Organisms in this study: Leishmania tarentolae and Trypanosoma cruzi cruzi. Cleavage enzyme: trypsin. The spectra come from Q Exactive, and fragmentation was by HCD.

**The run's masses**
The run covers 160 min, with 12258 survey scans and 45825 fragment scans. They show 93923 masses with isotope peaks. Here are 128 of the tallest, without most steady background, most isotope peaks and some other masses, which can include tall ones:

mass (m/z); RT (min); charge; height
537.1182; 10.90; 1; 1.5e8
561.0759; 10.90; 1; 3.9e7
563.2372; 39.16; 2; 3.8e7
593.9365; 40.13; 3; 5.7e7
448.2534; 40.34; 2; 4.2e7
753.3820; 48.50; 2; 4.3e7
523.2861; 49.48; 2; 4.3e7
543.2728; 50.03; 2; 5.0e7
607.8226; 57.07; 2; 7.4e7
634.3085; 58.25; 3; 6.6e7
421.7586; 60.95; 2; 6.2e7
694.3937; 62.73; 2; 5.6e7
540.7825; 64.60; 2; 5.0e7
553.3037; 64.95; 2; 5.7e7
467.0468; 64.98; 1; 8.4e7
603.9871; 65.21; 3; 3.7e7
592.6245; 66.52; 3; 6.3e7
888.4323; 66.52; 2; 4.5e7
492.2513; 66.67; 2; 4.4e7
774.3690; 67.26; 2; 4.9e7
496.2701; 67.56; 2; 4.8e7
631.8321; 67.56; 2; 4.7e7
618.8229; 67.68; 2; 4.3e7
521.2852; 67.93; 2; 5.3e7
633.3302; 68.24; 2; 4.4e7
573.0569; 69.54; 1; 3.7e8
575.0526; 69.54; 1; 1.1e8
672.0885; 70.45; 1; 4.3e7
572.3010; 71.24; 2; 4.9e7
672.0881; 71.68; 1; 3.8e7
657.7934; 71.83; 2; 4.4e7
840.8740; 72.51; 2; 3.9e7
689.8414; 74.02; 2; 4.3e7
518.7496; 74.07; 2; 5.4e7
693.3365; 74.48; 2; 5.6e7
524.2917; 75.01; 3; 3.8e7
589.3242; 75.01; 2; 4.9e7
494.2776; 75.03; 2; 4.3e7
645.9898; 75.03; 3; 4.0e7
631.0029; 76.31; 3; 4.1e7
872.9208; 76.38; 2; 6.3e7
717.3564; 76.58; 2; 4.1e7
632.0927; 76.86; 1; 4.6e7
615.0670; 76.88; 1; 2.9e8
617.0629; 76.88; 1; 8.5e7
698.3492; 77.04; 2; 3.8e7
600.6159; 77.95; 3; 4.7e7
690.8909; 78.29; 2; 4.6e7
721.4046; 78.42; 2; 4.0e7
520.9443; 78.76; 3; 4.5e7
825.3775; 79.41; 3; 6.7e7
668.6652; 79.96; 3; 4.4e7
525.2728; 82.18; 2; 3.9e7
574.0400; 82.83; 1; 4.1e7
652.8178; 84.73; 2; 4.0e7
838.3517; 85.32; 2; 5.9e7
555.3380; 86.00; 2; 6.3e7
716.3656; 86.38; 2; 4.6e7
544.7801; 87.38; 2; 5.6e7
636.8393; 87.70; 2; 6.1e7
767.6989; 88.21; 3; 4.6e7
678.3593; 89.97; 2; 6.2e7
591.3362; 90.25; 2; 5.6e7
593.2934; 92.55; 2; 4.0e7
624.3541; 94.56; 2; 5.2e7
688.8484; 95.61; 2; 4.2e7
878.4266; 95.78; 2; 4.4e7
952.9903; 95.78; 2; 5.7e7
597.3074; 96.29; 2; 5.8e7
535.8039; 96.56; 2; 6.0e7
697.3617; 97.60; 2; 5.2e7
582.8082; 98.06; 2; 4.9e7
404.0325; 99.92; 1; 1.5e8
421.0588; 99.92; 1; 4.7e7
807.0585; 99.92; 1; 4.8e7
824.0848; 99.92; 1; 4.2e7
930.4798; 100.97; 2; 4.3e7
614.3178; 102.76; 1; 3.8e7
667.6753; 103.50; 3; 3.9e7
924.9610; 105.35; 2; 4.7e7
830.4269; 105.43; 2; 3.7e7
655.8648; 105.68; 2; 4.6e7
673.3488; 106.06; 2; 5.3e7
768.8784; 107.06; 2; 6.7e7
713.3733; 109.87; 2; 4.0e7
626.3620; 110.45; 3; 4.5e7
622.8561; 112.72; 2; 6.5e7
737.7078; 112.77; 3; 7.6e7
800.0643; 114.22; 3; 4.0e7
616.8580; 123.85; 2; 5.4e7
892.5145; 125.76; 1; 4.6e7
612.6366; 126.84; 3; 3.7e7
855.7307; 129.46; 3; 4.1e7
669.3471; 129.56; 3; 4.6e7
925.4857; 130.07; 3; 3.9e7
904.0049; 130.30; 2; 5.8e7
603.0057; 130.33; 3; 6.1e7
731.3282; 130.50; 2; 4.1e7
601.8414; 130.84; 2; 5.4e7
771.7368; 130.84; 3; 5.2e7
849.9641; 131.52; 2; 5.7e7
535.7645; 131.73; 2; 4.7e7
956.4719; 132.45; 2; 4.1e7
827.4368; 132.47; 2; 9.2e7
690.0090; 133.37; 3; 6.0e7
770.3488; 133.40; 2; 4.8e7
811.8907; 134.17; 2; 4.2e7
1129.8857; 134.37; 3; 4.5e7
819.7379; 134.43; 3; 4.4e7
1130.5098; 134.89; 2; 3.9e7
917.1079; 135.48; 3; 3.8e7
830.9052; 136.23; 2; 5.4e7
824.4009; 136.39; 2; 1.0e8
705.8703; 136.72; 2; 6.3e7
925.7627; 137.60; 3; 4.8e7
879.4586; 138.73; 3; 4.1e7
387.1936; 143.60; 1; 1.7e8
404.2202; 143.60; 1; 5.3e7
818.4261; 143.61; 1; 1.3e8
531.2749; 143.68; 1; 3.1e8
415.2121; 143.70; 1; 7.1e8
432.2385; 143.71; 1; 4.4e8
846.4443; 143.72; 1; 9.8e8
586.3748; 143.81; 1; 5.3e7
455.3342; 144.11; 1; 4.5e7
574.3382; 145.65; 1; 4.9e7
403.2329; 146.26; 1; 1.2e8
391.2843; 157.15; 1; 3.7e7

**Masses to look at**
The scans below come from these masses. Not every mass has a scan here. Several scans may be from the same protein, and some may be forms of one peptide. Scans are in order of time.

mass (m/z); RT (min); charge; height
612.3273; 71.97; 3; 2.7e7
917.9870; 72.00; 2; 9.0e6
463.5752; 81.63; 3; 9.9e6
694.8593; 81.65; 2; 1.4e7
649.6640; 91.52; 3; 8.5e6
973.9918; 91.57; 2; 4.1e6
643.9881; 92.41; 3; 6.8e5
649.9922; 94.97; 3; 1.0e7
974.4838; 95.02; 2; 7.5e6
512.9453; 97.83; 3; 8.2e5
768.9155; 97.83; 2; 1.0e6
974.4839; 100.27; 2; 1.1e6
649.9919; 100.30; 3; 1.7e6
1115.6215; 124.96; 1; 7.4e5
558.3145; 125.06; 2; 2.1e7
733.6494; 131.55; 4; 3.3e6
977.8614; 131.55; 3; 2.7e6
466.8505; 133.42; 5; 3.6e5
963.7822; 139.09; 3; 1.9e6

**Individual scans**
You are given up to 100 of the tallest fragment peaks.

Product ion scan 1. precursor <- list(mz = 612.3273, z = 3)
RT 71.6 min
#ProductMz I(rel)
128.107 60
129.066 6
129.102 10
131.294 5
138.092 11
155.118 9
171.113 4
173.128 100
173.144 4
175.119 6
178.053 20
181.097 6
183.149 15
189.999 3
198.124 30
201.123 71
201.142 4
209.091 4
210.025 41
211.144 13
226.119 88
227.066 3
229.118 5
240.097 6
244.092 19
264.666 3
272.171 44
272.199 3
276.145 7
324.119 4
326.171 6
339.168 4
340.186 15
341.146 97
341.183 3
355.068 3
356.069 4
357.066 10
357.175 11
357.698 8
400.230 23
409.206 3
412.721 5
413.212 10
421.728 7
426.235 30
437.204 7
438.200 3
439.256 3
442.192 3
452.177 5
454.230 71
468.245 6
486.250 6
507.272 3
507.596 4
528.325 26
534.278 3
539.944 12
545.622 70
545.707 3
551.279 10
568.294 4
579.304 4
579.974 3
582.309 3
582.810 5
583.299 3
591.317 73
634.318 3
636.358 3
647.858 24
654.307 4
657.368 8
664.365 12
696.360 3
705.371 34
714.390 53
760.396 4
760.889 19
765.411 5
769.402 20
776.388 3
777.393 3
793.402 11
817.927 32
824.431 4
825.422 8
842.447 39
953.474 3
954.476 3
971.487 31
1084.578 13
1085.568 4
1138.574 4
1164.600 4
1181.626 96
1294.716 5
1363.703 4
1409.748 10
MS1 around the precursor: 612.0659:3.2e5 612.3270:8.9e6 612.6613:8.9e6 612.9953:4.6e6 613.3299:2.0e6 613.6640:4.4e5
Fragment matches: 173.128 a2; 175.119 y1; 183.149 int. LP-CO; 198.124 int. PQ-CO; 201.123 b2; 211.144 int. LP; 226.119 int. PQ; 229.118 int. DL; 244.092 int. QD; 264.666 y4²⁺; 272.171 y2; 326.171 int. DLP; 340.186 int. PLE; 341.146 int. PQD; 357.175 int. QDL; 357.698 y6²⁺; 400.230 y3; 409.206 b4-NH3; 412.721 y7-H2O²⁺; 413.212 y7-NH3²⁺; 421.728 y7²⁺; 426.235 b4; 439.256 int. DLPL; 442.192 int. TPQD; 454.230 int. PQDL; 468.245 int. PLEQ; 486.250 y8²⁺; 528.325 y4; 534.278 y9-NH3²⁺; 545.622 y14³⁺; 551.279 int. PQDLP; 579.304 y15³⁺; 582.309 y10-H2O²⁺; 591.317 y10²⁺; 647.858 y11²⁺; 654.307 int. PLEQGE; 657.368 y5; 664.365 int. PQDLPL; 705.371 y12²⁺; 714.390 y6; 760.396 y13-H2O²⁺; 760.889 y13-NH3²⁺; 769.402 y13²⁺; 817.927 y14²⁺; 824.431 y7-H2O; 825.422 y7-NH3; 842.447 y7; 953.474 y8-H2O; 954.476 y8-H2O isotope; 971.487 y8; 1084.578 y9; 1164.600 y10-NH3; 1181.626 y10; 1294.716 y11; 1409.748 y12
Match: VTPQDLPLEQGEKQPR
P(correct): 99%
Source protein: Small ribosomal subunit protein mS29 (LtaPh_1200400, A0A640KGW8)

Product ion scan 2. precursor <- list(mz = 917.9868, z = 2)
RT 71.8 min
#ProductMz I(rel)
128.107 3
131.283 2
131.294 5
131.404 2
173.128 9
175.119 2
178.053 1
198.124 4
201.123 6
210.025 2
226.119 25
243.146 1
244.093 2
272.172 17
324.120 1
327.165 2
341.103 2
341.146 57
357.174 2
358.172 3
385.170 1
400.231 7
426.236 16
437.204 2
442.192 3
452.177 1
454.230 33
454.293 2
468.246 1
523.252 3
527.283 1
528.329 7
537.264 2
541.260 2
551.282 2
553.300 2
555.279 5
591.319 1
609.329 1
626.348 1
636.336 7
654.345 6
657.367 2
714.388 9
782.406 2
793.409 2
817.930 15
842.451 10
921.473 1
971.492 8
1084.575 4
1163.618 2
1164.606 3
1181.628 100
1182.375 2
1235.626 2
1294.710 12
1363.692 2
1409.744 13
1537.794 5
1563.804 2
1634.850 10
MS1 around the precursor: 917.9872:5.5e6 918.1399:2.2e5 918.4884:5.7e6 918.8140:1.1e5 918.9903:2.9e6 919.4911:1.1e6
Same neutral mass as scan 1, in a different charge state and at about the same time. Shared peaks include that scan's y7, y8, y9, y10, y10²⁺, y11, y12 and y14²⁺.
Fragment matches: 173.128 a2; 175.119 y1; 198.124 int. PQ-CO; 201.123 b2; 226.119 int. PQ; 244.093 int. QD; 272.172 y2; 327.165 int. TPQ; 341.146 int. PQD; 400.231 y3; 426.236 b4; 442.192 int. TPQD; 454.230 int. PQDL; 468.246 int. PLEQ; 523.252 b5-H2O; 528.329 y4; 541.260 b5; 551.282 int. PQDLP; 591.319 y10²⁺; 626.348 a6; 636.336 b6-H2O; 654.345 b6; 657.367 y5; 714.388 y6; 782.406 b14²⁺; 817.930 y14²⁺; 842.451 y7; 971.492 y8; 1084.575 y9; 1163.618 y10-H2O; 1164.606 y10-NH3; 1181.628 y10; 1294.710 y11; 1409.744 y12; 1537.794 y13; 1563.804 b14; 1634.850 y14
Match: VTPQDLPLEQGEKQPR
P(correct): 99%
Source protein: Small ribosomal subunit protein mS29 (LtaPh_1200400, A0A640KGW8)

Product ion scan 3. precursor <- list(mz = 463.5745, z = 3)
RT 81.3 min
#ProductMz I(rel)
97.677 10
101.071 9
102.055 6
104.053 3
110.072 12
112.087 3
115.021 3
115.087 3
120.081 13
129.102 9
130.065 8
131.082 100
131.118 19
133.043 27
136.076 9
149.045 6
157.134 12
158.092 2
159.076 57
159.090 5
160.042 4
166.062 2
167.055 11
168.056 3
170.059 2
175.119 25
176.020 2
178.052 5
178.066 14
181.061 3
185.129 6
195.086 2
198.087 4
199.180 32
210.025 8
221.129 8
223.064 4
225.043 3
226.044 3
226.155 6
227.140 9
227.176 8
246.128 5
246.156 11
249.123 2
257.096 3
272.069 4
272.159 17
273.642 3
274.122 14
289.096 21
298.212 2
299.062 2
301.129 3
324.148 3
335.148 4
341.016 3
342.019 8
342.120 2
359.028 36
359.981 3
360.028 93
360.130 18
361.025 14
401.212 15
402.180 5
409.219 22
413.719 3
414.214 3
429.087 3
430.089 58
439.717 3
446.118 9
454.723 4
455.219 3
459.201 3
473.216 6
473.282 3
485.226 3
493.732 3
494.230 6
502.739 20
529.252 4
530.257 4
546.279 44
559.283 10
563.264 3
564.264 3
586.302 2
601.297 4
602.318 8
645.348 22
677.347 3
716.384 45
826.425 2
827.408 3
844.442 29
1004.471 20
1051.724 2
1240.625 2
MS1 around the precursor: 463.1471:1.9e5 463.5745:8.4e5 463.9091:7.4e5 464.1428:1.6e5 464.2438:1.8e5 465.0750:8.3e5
Fragment matches: 101.071 immonium Q; 110.072 immonium H; 112.087 immonium R-NH3; 131.082 a2; 133.043 immonium C(cam); 136.076 immonium Y; 157.134 int. AL-CO; 158.092 y1-NH3; 159.076 b2; 175.119 y1; 185.129 int. AL; 199.180 int. LL-CO; 227.176 int. LL; 246.128 int. LC(cam)-CO; 246.156 y2; 272.159 b3; 273.642 y4²⁺; 274.122 int. LC(cam); 289.096 int. C(cam)Q; 298.212 int. ALL; 301.129 int. HY; 360.130 int. C(cam)QA; 402.180 int. LC(cam)Q; 409.219 y3; 414.214 y7-NH3²⁺; 459.201 int. C(cam)QAV; 473.216 int. LC(cam)QA; 494.230 y8-NH3²⁺; 502.739 y8²⁺; 529.252 y4-NH3; 546.279 y4; 559.283 y9²⁺; 645.348 y5; 716.384 y6; 827.408 y7-NH3; 844.442 y7; 1004.471 y8
Match: SALLC(cam)QAVHYAR
P(correct): 99%
Source protein: Small ribosomal subunit protein mS29 (LtaPh_1200400, A0A640KGW8)

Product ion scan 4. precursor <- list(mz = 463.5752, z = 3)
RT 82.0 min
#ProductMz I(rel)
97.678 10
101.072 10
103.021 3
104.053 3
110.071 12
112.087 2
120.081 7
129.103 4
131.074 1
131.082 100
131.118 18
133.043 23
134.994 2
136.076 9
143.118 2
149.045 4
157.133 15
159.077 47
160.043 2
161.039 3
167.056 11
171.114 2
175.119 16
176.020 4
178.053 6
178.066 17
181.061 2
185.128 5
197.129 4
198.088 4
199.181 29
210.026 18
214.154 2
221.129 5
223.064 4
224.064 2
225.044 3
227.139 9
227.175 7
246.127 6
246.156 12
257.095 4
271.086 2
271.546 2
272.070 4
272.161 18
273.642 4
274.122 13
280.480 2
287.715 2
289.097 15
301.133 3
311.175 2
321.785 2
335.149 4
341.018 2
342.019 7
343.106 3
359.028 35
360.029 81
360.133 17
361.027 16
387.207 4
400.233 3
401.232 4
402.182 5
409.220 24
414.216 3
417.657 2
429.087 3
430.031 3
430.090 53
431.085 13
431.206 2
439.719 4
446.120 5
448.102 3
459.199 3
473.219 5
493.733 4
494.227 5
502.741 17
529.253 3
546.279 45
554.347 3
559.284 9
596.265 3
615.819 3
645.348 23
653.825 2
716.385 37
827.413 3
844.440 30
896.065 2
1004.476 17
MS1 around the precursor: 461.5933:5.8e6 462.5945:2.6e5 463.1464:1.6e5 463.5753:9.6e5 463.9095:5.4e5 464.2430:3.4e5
The same precursor as scan 3. The peaks in common include scan 3's y4, y4²⁺, y5, y6, y7, y8, y8²⁺ and y9²⁺.
Fragment matches: 101.072 immonium Q; 110.071 immonium H; 112.087 immonium R-NH3; 131.082 a2; 133.043 immonium C(cam); 136.076 immonium Y; 143.118 int. AV-CO; 157.133 int. AL-CO; 159.077 b2; 171.114 int. AV; 175.119 y1; 185.128 int. AL; 199.181 int. LL-CO; 227.175 int. LL; 246.127 int. LC(cam)-CO; 246.156 y2; 272.161 b3; 273.642 y4²⁺; 274.122 int. LC(cam); 289.097 int. C(cam)Q; 301.133 int. HY; 360.133 int. C(cam)QA; 387.207 int. LLC(cam); 402.182 int. LC(cam)Q; 409.220 y3; 414.216 y7-NH3²⁺; 459.199 int. C(cam)QAV; 473.219 int. LC(cam)QA; 494.227 y8-NH3²⁺; 502.741 y8²⁺; 529.253 y4-NH3; 546.279 y4; 559.284 y9²⁺; 615.819 y10²⁺; 645.348 y5; 716.385 y6; 827.413 y7-NH3; 844.440 y7; 1004.476 y8
Match: SALLC(cam)QAVHYAR
P(correct): 99%
Source protein: Small ribosomal subunit protein mS29 (LtaPh_1200400, A0A640KGW8)

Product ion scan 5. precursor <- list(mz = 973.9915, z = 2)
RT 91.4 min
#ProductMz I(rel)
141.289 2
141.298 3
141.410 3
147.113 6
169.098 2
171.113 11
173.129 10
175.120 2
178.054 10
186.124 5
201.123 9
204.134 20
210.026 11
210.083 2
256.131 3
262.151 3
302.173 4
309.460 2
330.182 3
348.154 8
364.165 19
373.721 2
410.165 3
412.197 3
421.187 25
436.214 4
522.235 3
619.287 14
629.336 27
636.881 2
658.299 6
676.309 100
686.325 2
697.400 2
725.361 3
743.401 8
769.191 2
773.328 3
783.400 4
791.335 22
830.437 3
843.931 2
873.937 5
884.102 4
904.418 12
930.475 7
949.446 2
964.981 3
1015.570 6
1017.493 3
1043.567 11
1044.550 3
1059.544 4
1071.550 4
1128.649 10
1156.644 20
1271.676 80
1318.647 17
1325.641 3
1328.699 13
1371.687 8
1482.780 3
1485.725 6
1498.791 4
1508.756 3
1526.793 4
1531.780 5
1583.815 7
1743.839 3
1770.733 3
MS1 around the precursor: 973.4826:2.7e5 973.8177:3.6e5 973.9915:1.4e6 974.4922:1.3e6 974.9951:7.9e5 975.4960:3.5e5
Fragment matches: 147.113 y1; 173.129 a2; 186.124 y2-H2O; 201.123 b2; 204.134 y2; 256.131 int. GPT; 302.173 b3; 364.165 y3; 421.187 y4; 522.235 y5; 619.287 y6; 629.336 b6; 658.299 y7-H2O; 676.309 y7; 773.328 y8-H2O; 791.335 y8; 873.937 y17²⁺; 904.418 y9; 930.475 b9; 964.981 prec-H2O²⁺; 1015.570 a10; 1017.493 y10; 1043.567 b10; 1128.649 a11; 1156.644 b11; 1271.676 b12; 1318.647 y13; 1328.699 b13; 1526.793 b15; 1531.780 y15; 1583.815 b16; 1743.839 b17
Match: SLTNGRPGFIIDGPTGC(cam)GK
P(correct): 99%
Source protein: Small ribosomal subunit protein mS29 (LtaPh_1200400, A0A640KGW8)

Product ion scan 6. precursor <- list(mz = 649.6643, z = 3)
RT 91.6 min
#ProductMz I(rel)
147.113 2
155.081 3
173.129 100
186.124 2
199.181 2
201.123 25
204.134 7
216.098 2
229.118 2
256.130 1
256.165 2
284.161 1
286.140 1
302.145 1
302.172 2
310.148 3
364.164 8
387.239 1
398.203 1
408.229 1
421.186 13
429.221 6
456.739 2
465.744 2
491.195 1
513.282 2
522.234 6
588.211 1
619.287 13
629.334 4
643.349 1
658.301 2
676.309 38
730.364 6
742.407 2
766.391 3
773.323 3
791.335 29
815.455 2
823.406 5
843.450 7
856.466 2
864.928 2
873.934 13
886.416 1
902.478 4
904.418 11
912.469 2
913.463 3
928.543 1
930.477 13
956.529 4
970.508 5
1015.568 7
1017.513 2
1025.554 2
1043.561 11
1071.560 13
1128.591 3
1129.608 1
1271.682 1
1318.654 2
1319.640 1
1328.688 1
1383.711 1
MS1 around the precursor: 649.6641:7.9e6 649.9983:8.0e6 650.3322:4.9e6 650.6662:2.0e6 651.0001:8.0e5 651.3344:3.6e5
The same neutral mass as scan 5, at another charge and at about the same time. Shared peaks include that scan's y5, y6, y7, y8, y9, y10, y13 and y17²⁺.
Fragment matches: 147.113 y1; 155.081 int. PG; 173.129 a2; 186.124 y2-H2O; 201.123 b2; 204.134 y2; 216.098 int. TN; 229.118 int. ID; 256.130 int. GPT; 284.161 b3-H2O; 286.140 int. IDG; 302.172 b3; 310.148 y6²⁺; 364.164 y3; 398.203 b4-H2O; 421.186 y4; 429.221 int. TNGR; 456.739 b9-H2O²⁺; 465.744 b9²⁺; 513.282 b10-H2O²⁺; 522.234 y5; 619.287 y6; 629.334 b6; 643.349 int. PGFIID; 658.301 y7-H2O; 676.309 y7; 766.391 y15²⁺; 773.323 y8-H2O; 791.335 y8; 823.406 y16²⁺; 864.928 y17-H2O²⁺; 873.934 y17²⁺; 886.416 y9-H2O; 902.478 a9; 904.418 y9; 912.469 b9-H2O; 913.463 b9-NH3; 930.477 b9; 1015.568 a10; 1017.513 y10; 1025.554 b10-H2O; 1043.561 b10; 1271.682 b12; 1318.654 y13; 1328.688 b13
Match: SLTNGRPGFIIDGPTGC(cam)GK
P(correct): 99%
Source protein: Small ribosomal subunit protein mS29 (LtaPh_1200400, A0A640KGW8)

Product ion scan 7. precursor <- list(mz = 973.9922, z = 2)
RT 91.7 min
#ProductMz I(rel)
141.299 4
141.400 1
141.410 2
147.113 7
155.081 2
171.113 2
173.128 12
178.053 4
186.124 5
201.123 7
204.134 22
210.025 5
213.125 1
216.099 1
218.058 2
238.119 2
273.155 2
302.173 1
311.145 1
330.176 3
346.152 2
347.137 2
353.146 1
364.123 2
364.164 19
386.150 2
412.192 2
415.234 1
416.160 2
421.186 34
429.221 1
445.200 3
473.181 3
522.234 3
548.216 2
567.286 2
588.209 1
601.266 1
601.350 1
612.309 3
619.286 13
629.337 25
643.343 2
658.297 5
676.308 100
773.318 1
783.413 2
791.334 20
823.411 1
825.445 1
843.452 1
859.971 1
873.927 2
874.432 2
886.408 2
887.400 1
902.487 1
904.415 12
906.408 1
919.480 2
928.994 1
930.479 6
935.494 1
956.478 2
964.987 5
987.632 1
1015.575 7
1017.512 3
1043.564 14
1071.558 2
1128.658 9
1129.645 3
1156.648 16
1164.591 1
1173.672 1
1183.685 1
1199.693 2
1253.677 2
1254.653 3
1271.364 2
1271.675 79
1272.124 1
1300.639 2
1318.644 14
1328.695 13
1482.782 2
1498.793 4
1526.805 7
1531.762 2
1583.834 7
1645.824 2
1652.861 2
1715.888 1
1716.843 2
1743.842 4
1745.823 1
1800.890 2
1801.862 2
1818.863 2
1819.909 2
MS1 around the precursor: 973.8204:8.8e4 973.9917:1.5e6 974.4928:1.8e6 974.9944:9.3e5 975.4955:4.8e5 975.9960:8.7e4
Same neutral mass as scan 6, at another charge and at about the same time. Shared peaks include that scan's y6, y7, y8, y9, y10, y13, y16²⁺ and y17²⁺.
Fragment matches: 147.113 y1; 155.081 int. PG; 173.128 a2; 186.124 y2-H2O; 201.123 b2; 204.134 y2; 216.099 int. TN; 218.058 int. GC(cam); 302.173 b3; 346.152 y3-H2O; 347.137 y3-NH3; 364.164 y3; 415.234 int. PGFI; 416.160 int. PTGC(cam); 421.186 y4; 429.221 int. TNGR; 473.181 int. PTGC(cam)G; 522.234 y5; 612.309 b6-NH3; 619.286 y6; 629.337 b6; 643.343 int. PGFIID; 658.297 y7-H2O; 676.308 y7; 773.318 y8-H2O; 783.413 b8; 791.334 y8; 823.411 y16²⁺; 873.927 y17²⁺; 874.432 y17²⁺ isotope; 886.408 y9-H2O; 887.400 y9-NH3; 902.487 a9; 904.415 y9; 930.479 b9; 964.987 prec-H2O²⁺; 1015.575 a10; 1017.512 y10; 1043.564 b10; 1128.658 a11; 1156.648 b11; 1253.677 b12-H2O; 1254.653 b12-NH3; 1271.675 b12; 1300.639 y13-H2O; 1318.644 y13; 1328.695 b13; 1498.793 a15; 1526.805 b15; 1531.762 y15; 1583.834 b16; 1645.824 y16; 1743.842 b17; 1800.890 b18
Match: SLTNGRPGFIIDGPTGC(cam)GK
P(correct): 99%
Source protein: Small ribosomal subunit protein mS29 (LtaPh_1200400, A0A640KGW8)

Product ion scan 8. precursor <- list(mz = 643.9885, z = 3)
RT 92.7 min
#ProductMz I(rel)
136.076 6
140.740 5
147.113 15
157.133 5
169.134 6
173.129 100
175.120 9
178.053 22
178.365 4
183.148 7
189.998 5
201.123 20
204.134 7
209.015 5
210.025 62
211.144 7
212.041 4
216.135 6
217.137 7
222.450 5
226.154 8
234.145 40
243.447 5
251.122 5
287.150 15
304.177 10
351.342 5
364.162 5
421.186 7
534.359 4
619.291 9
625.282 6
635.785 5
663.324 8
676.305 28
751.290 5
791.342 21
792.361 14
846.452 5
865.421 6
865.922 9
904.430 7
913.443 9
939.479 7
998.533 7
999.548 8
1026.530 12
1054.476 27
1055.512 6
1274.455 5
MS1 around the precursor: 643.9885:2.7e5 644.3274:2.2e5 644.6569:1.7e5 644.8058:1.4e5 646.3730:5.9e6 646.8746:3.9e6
Relative to scan 5, this peptide measures about 17.02 Da lighter. The peaks in common include that scan's y1, y2, y3, y4, y6, y7, y8 and y9. Shifted by that mass, divided by the ion's charge: scan 5's b9 to 913.443, b10 to 1026.530, y17²⁺ to 865.421.
Fragment matches: 147.113 y1; 173.129 a2; 201.123 b2; 204.134 y2; 364.162 y3; 421.186 y4; 619.291 y6; 676.305 y7; 791.342 y8; 865.421 y17²⁺; 865.922 y17²⁺ isotope; 904.430 y9; 913.443 b9; 1026.530 b10
Match: SLTN(-nh3)GRPGFIIDGPTGC(cam)GK
P(correct): 65%
Lower-ranked matches: anything else, 35%
Source protein: Small ribosomal subunit protein mS29 (LtaPh_1200400, A0A640KGW8), if the peptide is right

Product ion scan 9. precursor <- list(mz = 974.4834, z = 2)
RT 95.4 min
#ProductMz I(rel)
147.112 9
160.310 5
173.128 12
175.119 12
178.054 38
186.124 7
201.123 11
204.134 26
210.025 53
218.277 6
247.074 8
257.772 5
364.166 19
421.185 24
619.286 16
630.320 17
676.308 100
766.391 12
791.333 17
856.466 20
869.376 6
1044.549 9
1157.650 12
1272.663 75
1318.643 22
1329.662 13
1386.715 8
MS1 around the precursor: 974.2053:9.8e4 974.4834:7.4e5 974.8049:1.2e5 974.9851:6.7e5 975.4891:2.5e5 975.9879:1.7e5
Relative to scan 6, this peptide measures about 0.98 Da heavier. Recurring here: that scan's y2, y3, y4, y6, y7, y8, y13 and y15²⁺. Shifted by that mass: that scan's b6 to 630.320, b10 to 1044.549, b12 to 1272.663.
Fragment matches: 147.112 y1; 173.128 a2; 186.124 y2-H2O; 201.123 b2; 204.134 y2; 364.166 y3; 421.185 y4; 619.286 y6; 630.320 b6; 676.308 y7; 766.391 y15²⁺; 791.333 y8; 1044.549 b10; 1272.663 b12; 1318.643 y13
Match: SLTN(deam)GRPGFIIDGPTGC(cam)GK
P(correct): 98%
Source protein: Small ribosomal subunit protein mS29 (LtaPh_1200400, A0A640KGW8)

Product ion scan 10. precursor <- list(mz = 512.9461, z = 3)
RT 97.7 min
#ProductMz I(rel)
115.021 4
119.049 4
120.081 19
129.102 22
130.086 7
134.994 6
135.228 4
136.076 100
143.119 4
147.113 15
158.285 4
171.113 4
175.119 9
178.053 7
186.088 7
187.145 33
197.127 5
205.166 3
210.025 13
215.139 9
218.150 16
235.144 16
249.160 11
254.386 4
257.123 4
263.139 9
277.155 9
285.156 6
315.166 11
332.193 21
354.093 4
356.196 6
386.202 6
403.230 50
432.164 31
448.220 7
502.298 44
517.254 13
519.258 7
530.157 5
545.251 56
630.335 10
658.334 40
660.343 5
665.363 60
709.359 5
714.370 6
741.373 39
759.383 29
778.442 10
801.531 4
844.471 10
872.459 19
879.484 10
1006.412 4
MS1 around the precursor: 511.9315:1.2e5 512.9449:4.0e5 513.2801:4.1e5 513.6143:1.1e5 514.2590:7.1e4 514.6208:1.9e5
Fragment matches: 129.102 y1-H2O; 130.086 y1-NH3; 136.076 immonium Y; 143.119 int. VA-CO; 147.113 y1; 171.113 int. VA; 186.088 int. AN; 187.145 int. IT-CO; 197.127 int. IT-H2O; 215.139 int. IT; 218.150 y2; 235.144 int. YV-CO; 249.160 int. LY-CO; 257.123 int. ANA; 263.139 int. YV; 277.155 int. LY; 285.156 int. VAN; 315.166 y3-NH3; 332.193 y3; 356.196 int. VANA; 386.202 y4-NH3; 403.230 y4; 432.164 b3; 448.220 int. YVAN; 502.298 y5; 517.254 a4; 545.251 b4; 630.335 a5; 658.334 b5; 660.343 b11²⁺; 665.363 y6; 741.373 b6-H2O; 759.383 b6; 778.442 y7; 844.471 a7; 872.459 b7
Match: C(cam)RDIITLYVANAK
P(correct): 99%
Source protein: Small ribosomal subunit protein mS29 (LtaPh_1200400, A0A640KGW8)

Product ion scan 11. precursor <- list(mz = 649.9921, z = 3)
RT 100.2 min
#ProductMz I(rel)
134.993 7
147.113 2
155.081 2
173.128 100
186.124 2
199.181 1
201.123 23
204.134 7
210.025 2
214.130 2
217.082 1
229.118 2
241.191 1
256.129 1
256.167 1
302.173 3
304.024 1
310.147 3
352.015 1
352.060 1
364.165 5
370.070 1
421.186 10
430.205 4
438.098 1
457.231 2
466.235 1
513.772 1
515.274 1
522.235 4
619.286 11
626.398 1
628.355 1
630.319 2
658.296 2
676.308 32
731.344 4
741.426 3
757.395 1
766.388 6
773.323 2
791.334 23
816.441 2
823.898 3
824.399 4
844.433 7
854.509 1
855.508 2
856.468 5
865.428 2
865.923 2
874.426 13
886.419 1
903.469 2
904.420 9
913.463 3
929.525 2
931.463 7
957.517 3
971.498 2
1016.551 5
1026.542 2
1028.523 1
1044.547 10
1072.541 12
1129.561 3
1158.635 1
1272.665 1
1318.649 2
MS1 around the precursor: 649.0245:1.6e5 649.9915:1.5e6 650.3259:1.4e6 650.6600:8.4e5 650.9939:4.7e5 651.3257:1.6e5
The same neutral mass as scan 9, in a different charge state, but 5 min later. Recurring here: that scan's y2, y3, y4, y6, y7, y8, y13 and y15²⁺.
Fragment matches: 147.113 y1; 155.081 int. PG; 173.128 a2; 186.124 y2-H2O; 201.123 b2; 204.134 y2; 214.130 int. GR; 217.082 int. TN(deam); 229.118 int. ID; 256.129 int. GPT; 302.173 b3; 310.147 y6²⁺; 364.165 y3; 421.186 y4; 430.205 int. TN(deam)GR; 457.231 b9-H2O²⁺; 466.235 b9²⁺; 513.772 b10-H2O²⁺; 522.235 y5; 619.286 y6; 630.319 b6; 658.296 y7-H2O; 676.308 y7; 766.388 y15²⁺; 773.323 y8-H2O; 791.334 y8; 823.898 y16²⁺; 824.399 y16²⁺ isotope; 865.428 y17-H2O²⁺; 865.923 y17-H2O²⁺ isotope; 874.426 y17²⁺; 903.469 a9; 904.420 y9; 931.463 b9; 1016.551 a10; 1026.542 b10-H2O; 1044.547 b10; 1272.665 b12; 1318.649 y13
Match: SLTN(deam)GRPGFIIDGPTGC(cam)GK
P(correct): 99%
Source protein: Small ribosomal subunit protein mS29 (LtaPh_1200400, A0A640KGW8)

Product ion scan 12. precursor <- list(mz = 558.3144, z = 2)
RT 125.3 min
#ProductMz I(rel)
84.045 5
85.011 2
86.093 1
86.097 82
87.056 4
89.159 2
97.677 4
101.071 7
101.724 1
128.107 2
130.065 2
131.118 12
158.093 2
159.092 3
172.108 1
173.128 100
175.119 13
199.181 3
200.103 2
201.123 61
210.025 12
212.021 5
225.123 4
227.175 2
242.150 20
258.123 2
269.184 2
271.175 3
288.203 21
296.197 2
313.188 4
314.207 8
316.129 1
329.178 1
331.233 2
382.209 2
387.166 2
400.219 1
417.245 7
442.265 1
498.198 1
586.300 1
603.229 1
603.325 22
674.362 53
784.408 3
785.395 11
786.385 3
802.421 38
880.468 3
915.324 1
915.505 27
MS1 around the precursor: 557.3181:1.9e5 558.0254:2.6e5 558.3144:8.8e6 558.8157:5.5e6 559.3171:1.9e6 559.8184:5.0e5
Fragment matches: 84.045 immonium E-H2O; 86.097 immonium L/I; 101.071 immonium Q; 158.093 y1-NH3; 159.092 immonium W; 172.108 int. QA-CO; 173.128 a2; 175.119 y1; 199.181 int. LL-CO; 200.103 int. QA; 201.123 b2; 227.175 int. LL; 242.150 int. LQ; 258.123 int. AW; 271.175 y2-NH3; 288.203 y2; 296.197 b3-H2O; 313.188 int. LQA; 314.207 b3; 316.129 int. WE; 387.166 int. AWE; 400.219 y3-NH3; 417.245 y3; 442.265 b4; 586.300 y4-NH3; 603.325 y4; 674.362 y5; 784.408 y6-H2O; 785.395 y6-NH3; 802.421 y6; 915.505 y7
Match: SLLQAWELR
P(correct): 99%
Source protein: Small ribosomal subunit protein mS29 (LtaPh_1200400, A0A640KGW8)

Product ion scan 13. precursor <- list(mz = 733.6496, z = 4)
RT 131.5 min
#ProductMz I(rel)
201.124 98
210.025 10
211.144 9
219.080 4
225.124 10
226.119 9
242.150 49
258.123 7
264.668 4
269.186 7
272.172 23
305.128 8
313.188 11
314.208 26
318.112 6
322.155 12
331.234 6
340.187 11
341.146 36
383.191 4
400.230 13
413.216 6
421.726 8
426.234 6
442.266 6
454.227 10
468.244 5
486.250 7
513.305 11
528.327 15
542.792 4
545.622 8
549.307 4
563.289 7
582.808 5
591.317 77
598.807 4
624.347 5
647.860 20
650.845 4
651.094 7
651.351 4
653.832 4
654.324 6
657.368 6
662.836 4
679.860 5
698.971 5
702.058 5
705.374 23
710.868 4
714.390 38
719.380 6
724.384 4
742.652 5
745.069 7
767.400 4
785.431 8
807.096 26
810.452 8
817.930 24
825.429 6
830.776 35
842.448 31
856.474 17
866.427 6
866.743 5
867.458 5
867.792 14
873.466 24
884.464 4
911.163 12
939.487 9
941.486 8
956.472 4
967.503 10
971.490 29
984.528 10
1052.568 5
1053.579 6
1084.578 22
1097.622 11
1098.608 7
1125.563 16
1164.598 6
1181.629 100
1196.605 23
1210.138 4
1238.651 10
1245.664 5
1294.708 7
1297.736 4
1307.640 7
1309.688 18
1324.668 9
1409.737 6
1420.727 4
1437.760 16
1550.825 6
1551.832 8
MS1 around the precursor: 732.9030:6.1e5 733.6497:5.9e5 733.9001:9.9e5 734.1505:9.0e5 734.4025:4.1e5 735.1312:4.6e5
Against scan 1, this peptide measures about 1096.61 Da heavier. Recurring here: that scan's y10, y10²⁺, y11, y11²⁺, y12, y12²⁺, y14²⁺ and y14³⁺. Moved by the same mass: that scan's b2 to 1297.736 (b11 here).
Fragment matches: 201.124 b2; 211.144 int. LP; 226.119 int. PQ; 242.150 int. LQ; 258.123 int. AW; 264.668 y4²⁺; 272.172 y2; 313.188 int. LQA; 314.208 b3; 340.187 int. PLE; 341.146 int. PQD; 400.230 y3; 413.216 y7-NH3²⁺; 421.726 y7²⁺; 426.234 int. VTPQ; 442.266 b4; 454.227 int. PQDL; 468.244 int. PLEQ; 486.250 y8²⁺; 513.305 b5; 528.327 y4; 542.792 y9²⁺; 545.622 y14³⁺; 549.307 b9²⁺; 582.808 y10-NH3²⁺; 591.317 y10²⁺; 647.860 y11²⁺; 657.368 y5; 702.058 y18³⁺; 705.374 y12²⁺; 714.390 y6; 745.069 y19³⁺; 807.096 y20³⁺; 817.930 y14²⁺; 825.429 y7-NH3; 830.776 y21³⁺; 842.448 y7; 867.458 b15-NH3²⁺; 873.466 y22³⁺; 911.163 y23³⁺; 971.490 y8; 1084.578 y9; 1097.622 b9; 1164.598 y10-NH3; 1181.629 y10; 1210.138 y20²⁺; 1245.664 y21²⁺; 1294.708 y11; 1297.736 b11; 1309.688 y22²⁺; 1409.737 y12
Match: SLLQAWELRVTPQDLPLEQGEKQPR
P(correct): 99%
Source protein: Small ribosomal subunit protein mS29 (LtaPh_1200400, A0A640KGW8)

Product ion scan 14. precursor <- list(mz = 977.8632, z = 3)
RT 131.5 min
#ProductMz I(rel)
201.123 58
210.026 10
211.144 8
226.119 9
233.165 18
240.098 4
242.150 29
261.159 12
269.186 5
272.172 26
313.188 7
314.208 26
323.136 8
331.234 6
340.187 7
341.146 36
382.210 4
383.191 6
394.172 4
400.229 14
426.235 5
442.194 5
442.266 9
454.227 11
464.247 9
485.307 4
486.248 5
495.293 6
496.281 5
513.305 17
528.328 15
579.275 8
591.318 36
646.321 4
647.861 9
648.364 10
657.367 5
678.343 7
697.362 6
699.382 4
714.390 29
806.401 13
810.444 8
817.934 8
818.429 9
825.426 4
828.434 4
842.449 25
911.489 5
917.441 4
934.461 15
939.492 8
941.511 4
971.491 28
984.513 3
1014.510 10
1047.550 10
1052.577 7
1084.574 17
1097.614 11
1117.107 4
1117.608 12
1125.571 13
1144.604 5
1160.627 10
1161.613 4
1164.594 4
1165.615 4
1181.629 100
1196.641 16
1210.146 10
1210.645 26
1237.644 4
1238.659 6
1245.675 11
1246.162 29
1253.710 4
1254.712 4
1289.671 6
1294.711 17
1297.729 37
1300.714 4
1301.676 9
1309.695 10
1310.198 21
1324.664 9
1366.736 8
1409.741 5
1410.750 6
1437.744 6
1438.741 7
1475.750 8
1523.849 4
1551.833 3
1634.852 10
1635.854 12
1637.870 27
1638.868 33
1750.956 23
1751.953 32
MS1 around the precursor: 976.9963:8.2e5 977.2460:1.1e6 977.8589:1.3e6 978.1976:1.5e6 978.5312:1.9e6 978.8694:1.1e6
Same neutral mass as scan 13, in a different charge state and at about the same time. Shared peaks include that scan's y10²⁺, y11, y11²⁺, y12, y14²⁺, y20²⁺, y21²⁺ and y22²⁺.
Fragment matches: 201.123 b2; 211.144 int. LP; 226.119 int. PQ; 242.150 int. LQ; 272.172 y2; 313.188 int. LQA; 314.208 b3; 340.187 int. PLE; 341.146 int. PQD; 400.229 y3; 426.235 int. VTPQ; 442.194 int. TPQD; 442.266 b4; 454.227 int. PQDL; 485.307 a5; 486.248 y8²⁺; 495.293 b5-H2O; 496.281 b5-NH3; 513.305 b5; 528.328 y4; 591.318 y10²⁺; 647.861 y11²⁺; 648.364 y11²⁺ isotope; 657.367 y5; 697.362 y6-NH3; 699.382 b6; 714.390 y6; 817.934 y14²⁺; 818.429 y14²⁺ isotope; 825.426 y7-NH3; 828.434 b7; 842.449 y7; 941.511 b8; 971.491 y8; 1052.577 y18²⁺; 1084.574 y9; 1097.614 b9; 1117.107 y19²⁺; 1164.594 y10-NH3; 1181.629 y10; 1210.146 y20²⁺; 1210.645 y20²⁺ isotope; 1245.675 y21²⁺; 1294.711 y11; 1297.729 b11; 1309.695 y22²⁺; 1310.198 y22²⁺ isotope; 1409.741 y12; 1410.750 y12 isotope; 1634.852 y14; 1635.854 y14 isotope; 1637.870 b14; 1638.868 b14 isotope; 1750.956 b15; 1751.953 b15 isotope
Match: SLLQAWELRVTPQDLPLEQGEKQPR
P(correct): 99%
Source protein: Small ribosomal subunit protein mS29 (LtaPh_1200400, A0A640KGW8)

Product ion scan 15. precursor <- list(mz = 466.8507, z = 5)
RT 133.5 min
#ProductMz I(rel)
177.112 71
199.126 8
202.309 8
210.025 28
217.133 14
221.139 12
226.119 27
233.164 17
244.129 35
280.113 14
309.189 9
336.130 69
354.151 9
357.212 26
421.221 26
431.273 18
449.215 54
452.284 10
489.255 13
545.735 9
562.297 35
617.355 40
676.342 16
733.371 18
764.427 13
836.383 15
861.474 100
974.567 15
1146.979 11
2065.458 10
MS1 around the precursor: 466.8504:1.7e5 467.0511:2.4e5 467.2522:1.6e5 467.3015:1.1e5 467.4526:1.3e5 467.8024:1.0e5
Fragment matches: 244.129 int. DK; 336.130 b3-NH3; 431.273 y3; 449.215 b4-NH3; 562.297 b5-NH3; 617.355 y4; 676.342 b6-NH3; 764.427 y5; 836.383 b7-NH3; 861.474 y6; 974.567 y7
Match: QSHLLNC(cam)FIDKLPFWQRK
P(correct): 90%
Source protein: Small ribosomal subunit protein mS29 (LtaPh_1200400, A0A640KGW8)

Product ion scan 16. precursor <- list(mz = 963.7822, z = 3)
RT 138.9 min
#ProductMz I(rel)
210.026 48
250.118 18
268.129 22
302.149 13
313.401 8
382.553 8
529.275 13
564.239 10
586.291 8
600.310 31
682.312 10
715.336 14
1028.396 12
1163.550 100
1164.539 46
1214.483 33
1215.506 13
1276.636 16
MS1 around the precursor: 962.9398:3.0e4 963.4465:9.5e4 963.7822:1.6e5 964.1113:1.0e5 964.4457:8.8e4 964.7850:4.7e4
Fragment matches: 302.149 int. PGF; 529.275 y5; 600.310 y6; 715.336 y7; 1028.396 b8; 1163.550 y11; 1214.483 b9; 1276.636 y12
Match: AWTHGEWC(cam)WPSTILPGFFDAPDAAR as its M+1 isotope
P(correct): 90%
Source protein: Small ribosomal subunit protein mS29 (LtaPh_1200400, A0A640KGW8)

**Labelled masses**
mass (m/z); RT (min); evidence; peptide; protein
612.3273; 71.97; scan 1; VTPQDLPLEQGEKQPR; Small ribosomal subunit protein mS29 (A0A640KGW8)
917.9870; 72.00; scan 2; VTPQDLPLEQGEKQPR; Small ribosomal subunit protein mS29 (A0A640KGW8)
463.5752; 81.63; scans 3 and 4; SALLC(cam)QAVHYAR; Small ribosomal subunit protein mS29 (A0A640KGW8)
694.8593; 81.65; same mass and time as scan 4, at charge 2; SALLC(cam)QAVHYAR; Small ribosomal subunit protein mS29 (A0A640KGW8)
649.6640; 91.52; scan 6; SLTNGRPGFIIDGPTGC(cam)GK; Small ribosomal subunit protein mS29 (A0A640KGW8)
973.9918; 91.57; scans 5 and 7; SLTNGRPGFIIDGPTGC(cam)GK; Small ribosomal subunit protein mS29 (A0A640KGW8)
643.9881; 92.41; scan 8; SLTN(-nh3)GRPGFIIDGPTGC(cam)GK (uncertain); Small ribosomal subunit protein mS29 (A0A640KGW8), if the peptide is right
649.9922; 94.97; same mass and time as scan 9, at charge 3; SLTN(deam)GRPGFIIDGPTGC(cam)GK; Small ribosomal subunit protein mS29 (A0A640KGW8)
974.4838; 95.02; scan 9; SLTN(deam)GRPGFIIDGPTGC(cam)GK; Small ribosomal subunit protein mS29 (A0A640KGW8)
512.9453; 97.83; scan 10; C(cam)RDIITLYVANAK; Small ribosomal subunit protein mS29 (A0A640KGW8)
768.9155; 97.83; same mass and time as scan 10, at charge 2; C(cam)RDIITLYVANAK; Small ribosomal subunit protein mS29 (A0A640KGW8)
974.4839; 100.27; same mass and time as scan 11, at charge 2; SLTN(deam)GRPGFIIDGPTGC(cam)GK; Small ribosomal subunit protein mS29 (A0A640KGW8)
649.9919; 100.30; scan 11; SLTN(deam)GRPGFIIDGPTGC(cam)GK; Small ribosomal subunit protein mS29 (A0A640KGW8)
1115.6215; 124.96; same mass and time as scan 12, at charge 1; SLLQAWELR; Small ribosomal subunit protein mS29 (A0A640KGW8)
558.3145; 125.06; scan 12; SLLQAWELR; Small ribosomal subunit protein mS29 (A0A640KGW8)
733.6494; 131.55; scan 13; SLLQAWELRVTPQDLPLEQGEKQPR; Small ribosomal subunit protein mS29 (A0A640KGW8)
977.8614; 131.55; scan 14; SLLQAWELRVTPQDLPLEQGEKQPR; Small ribosomal subunit protein mS29 (A0A640KGW8)
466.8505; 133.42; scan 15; QSHLLNC(cam)FIDKLPFWQRK; Small ribosomal subunit protein mS29 (A0A640KGW8)
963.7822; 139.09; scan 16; AWTHGEWC(cam)WPSTILPGFFDAPDAAR as its M+1 isotope; Small ribosomal subunit protein mS29 (A0A640KGW8)

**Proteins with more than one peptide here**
- Scans 1, 2, 3, 4, 5, 6, 7, 9, 10, 11, 12, 13, 14, 15 and 16: 8 peptides of Small ribosomal subunit protein mS29 (LtaPh_1200400, A0A640KGW8). These scans cover residues 116-133, 139-207 and 219-243 of its 500 residues. Scan 8 may belong here too.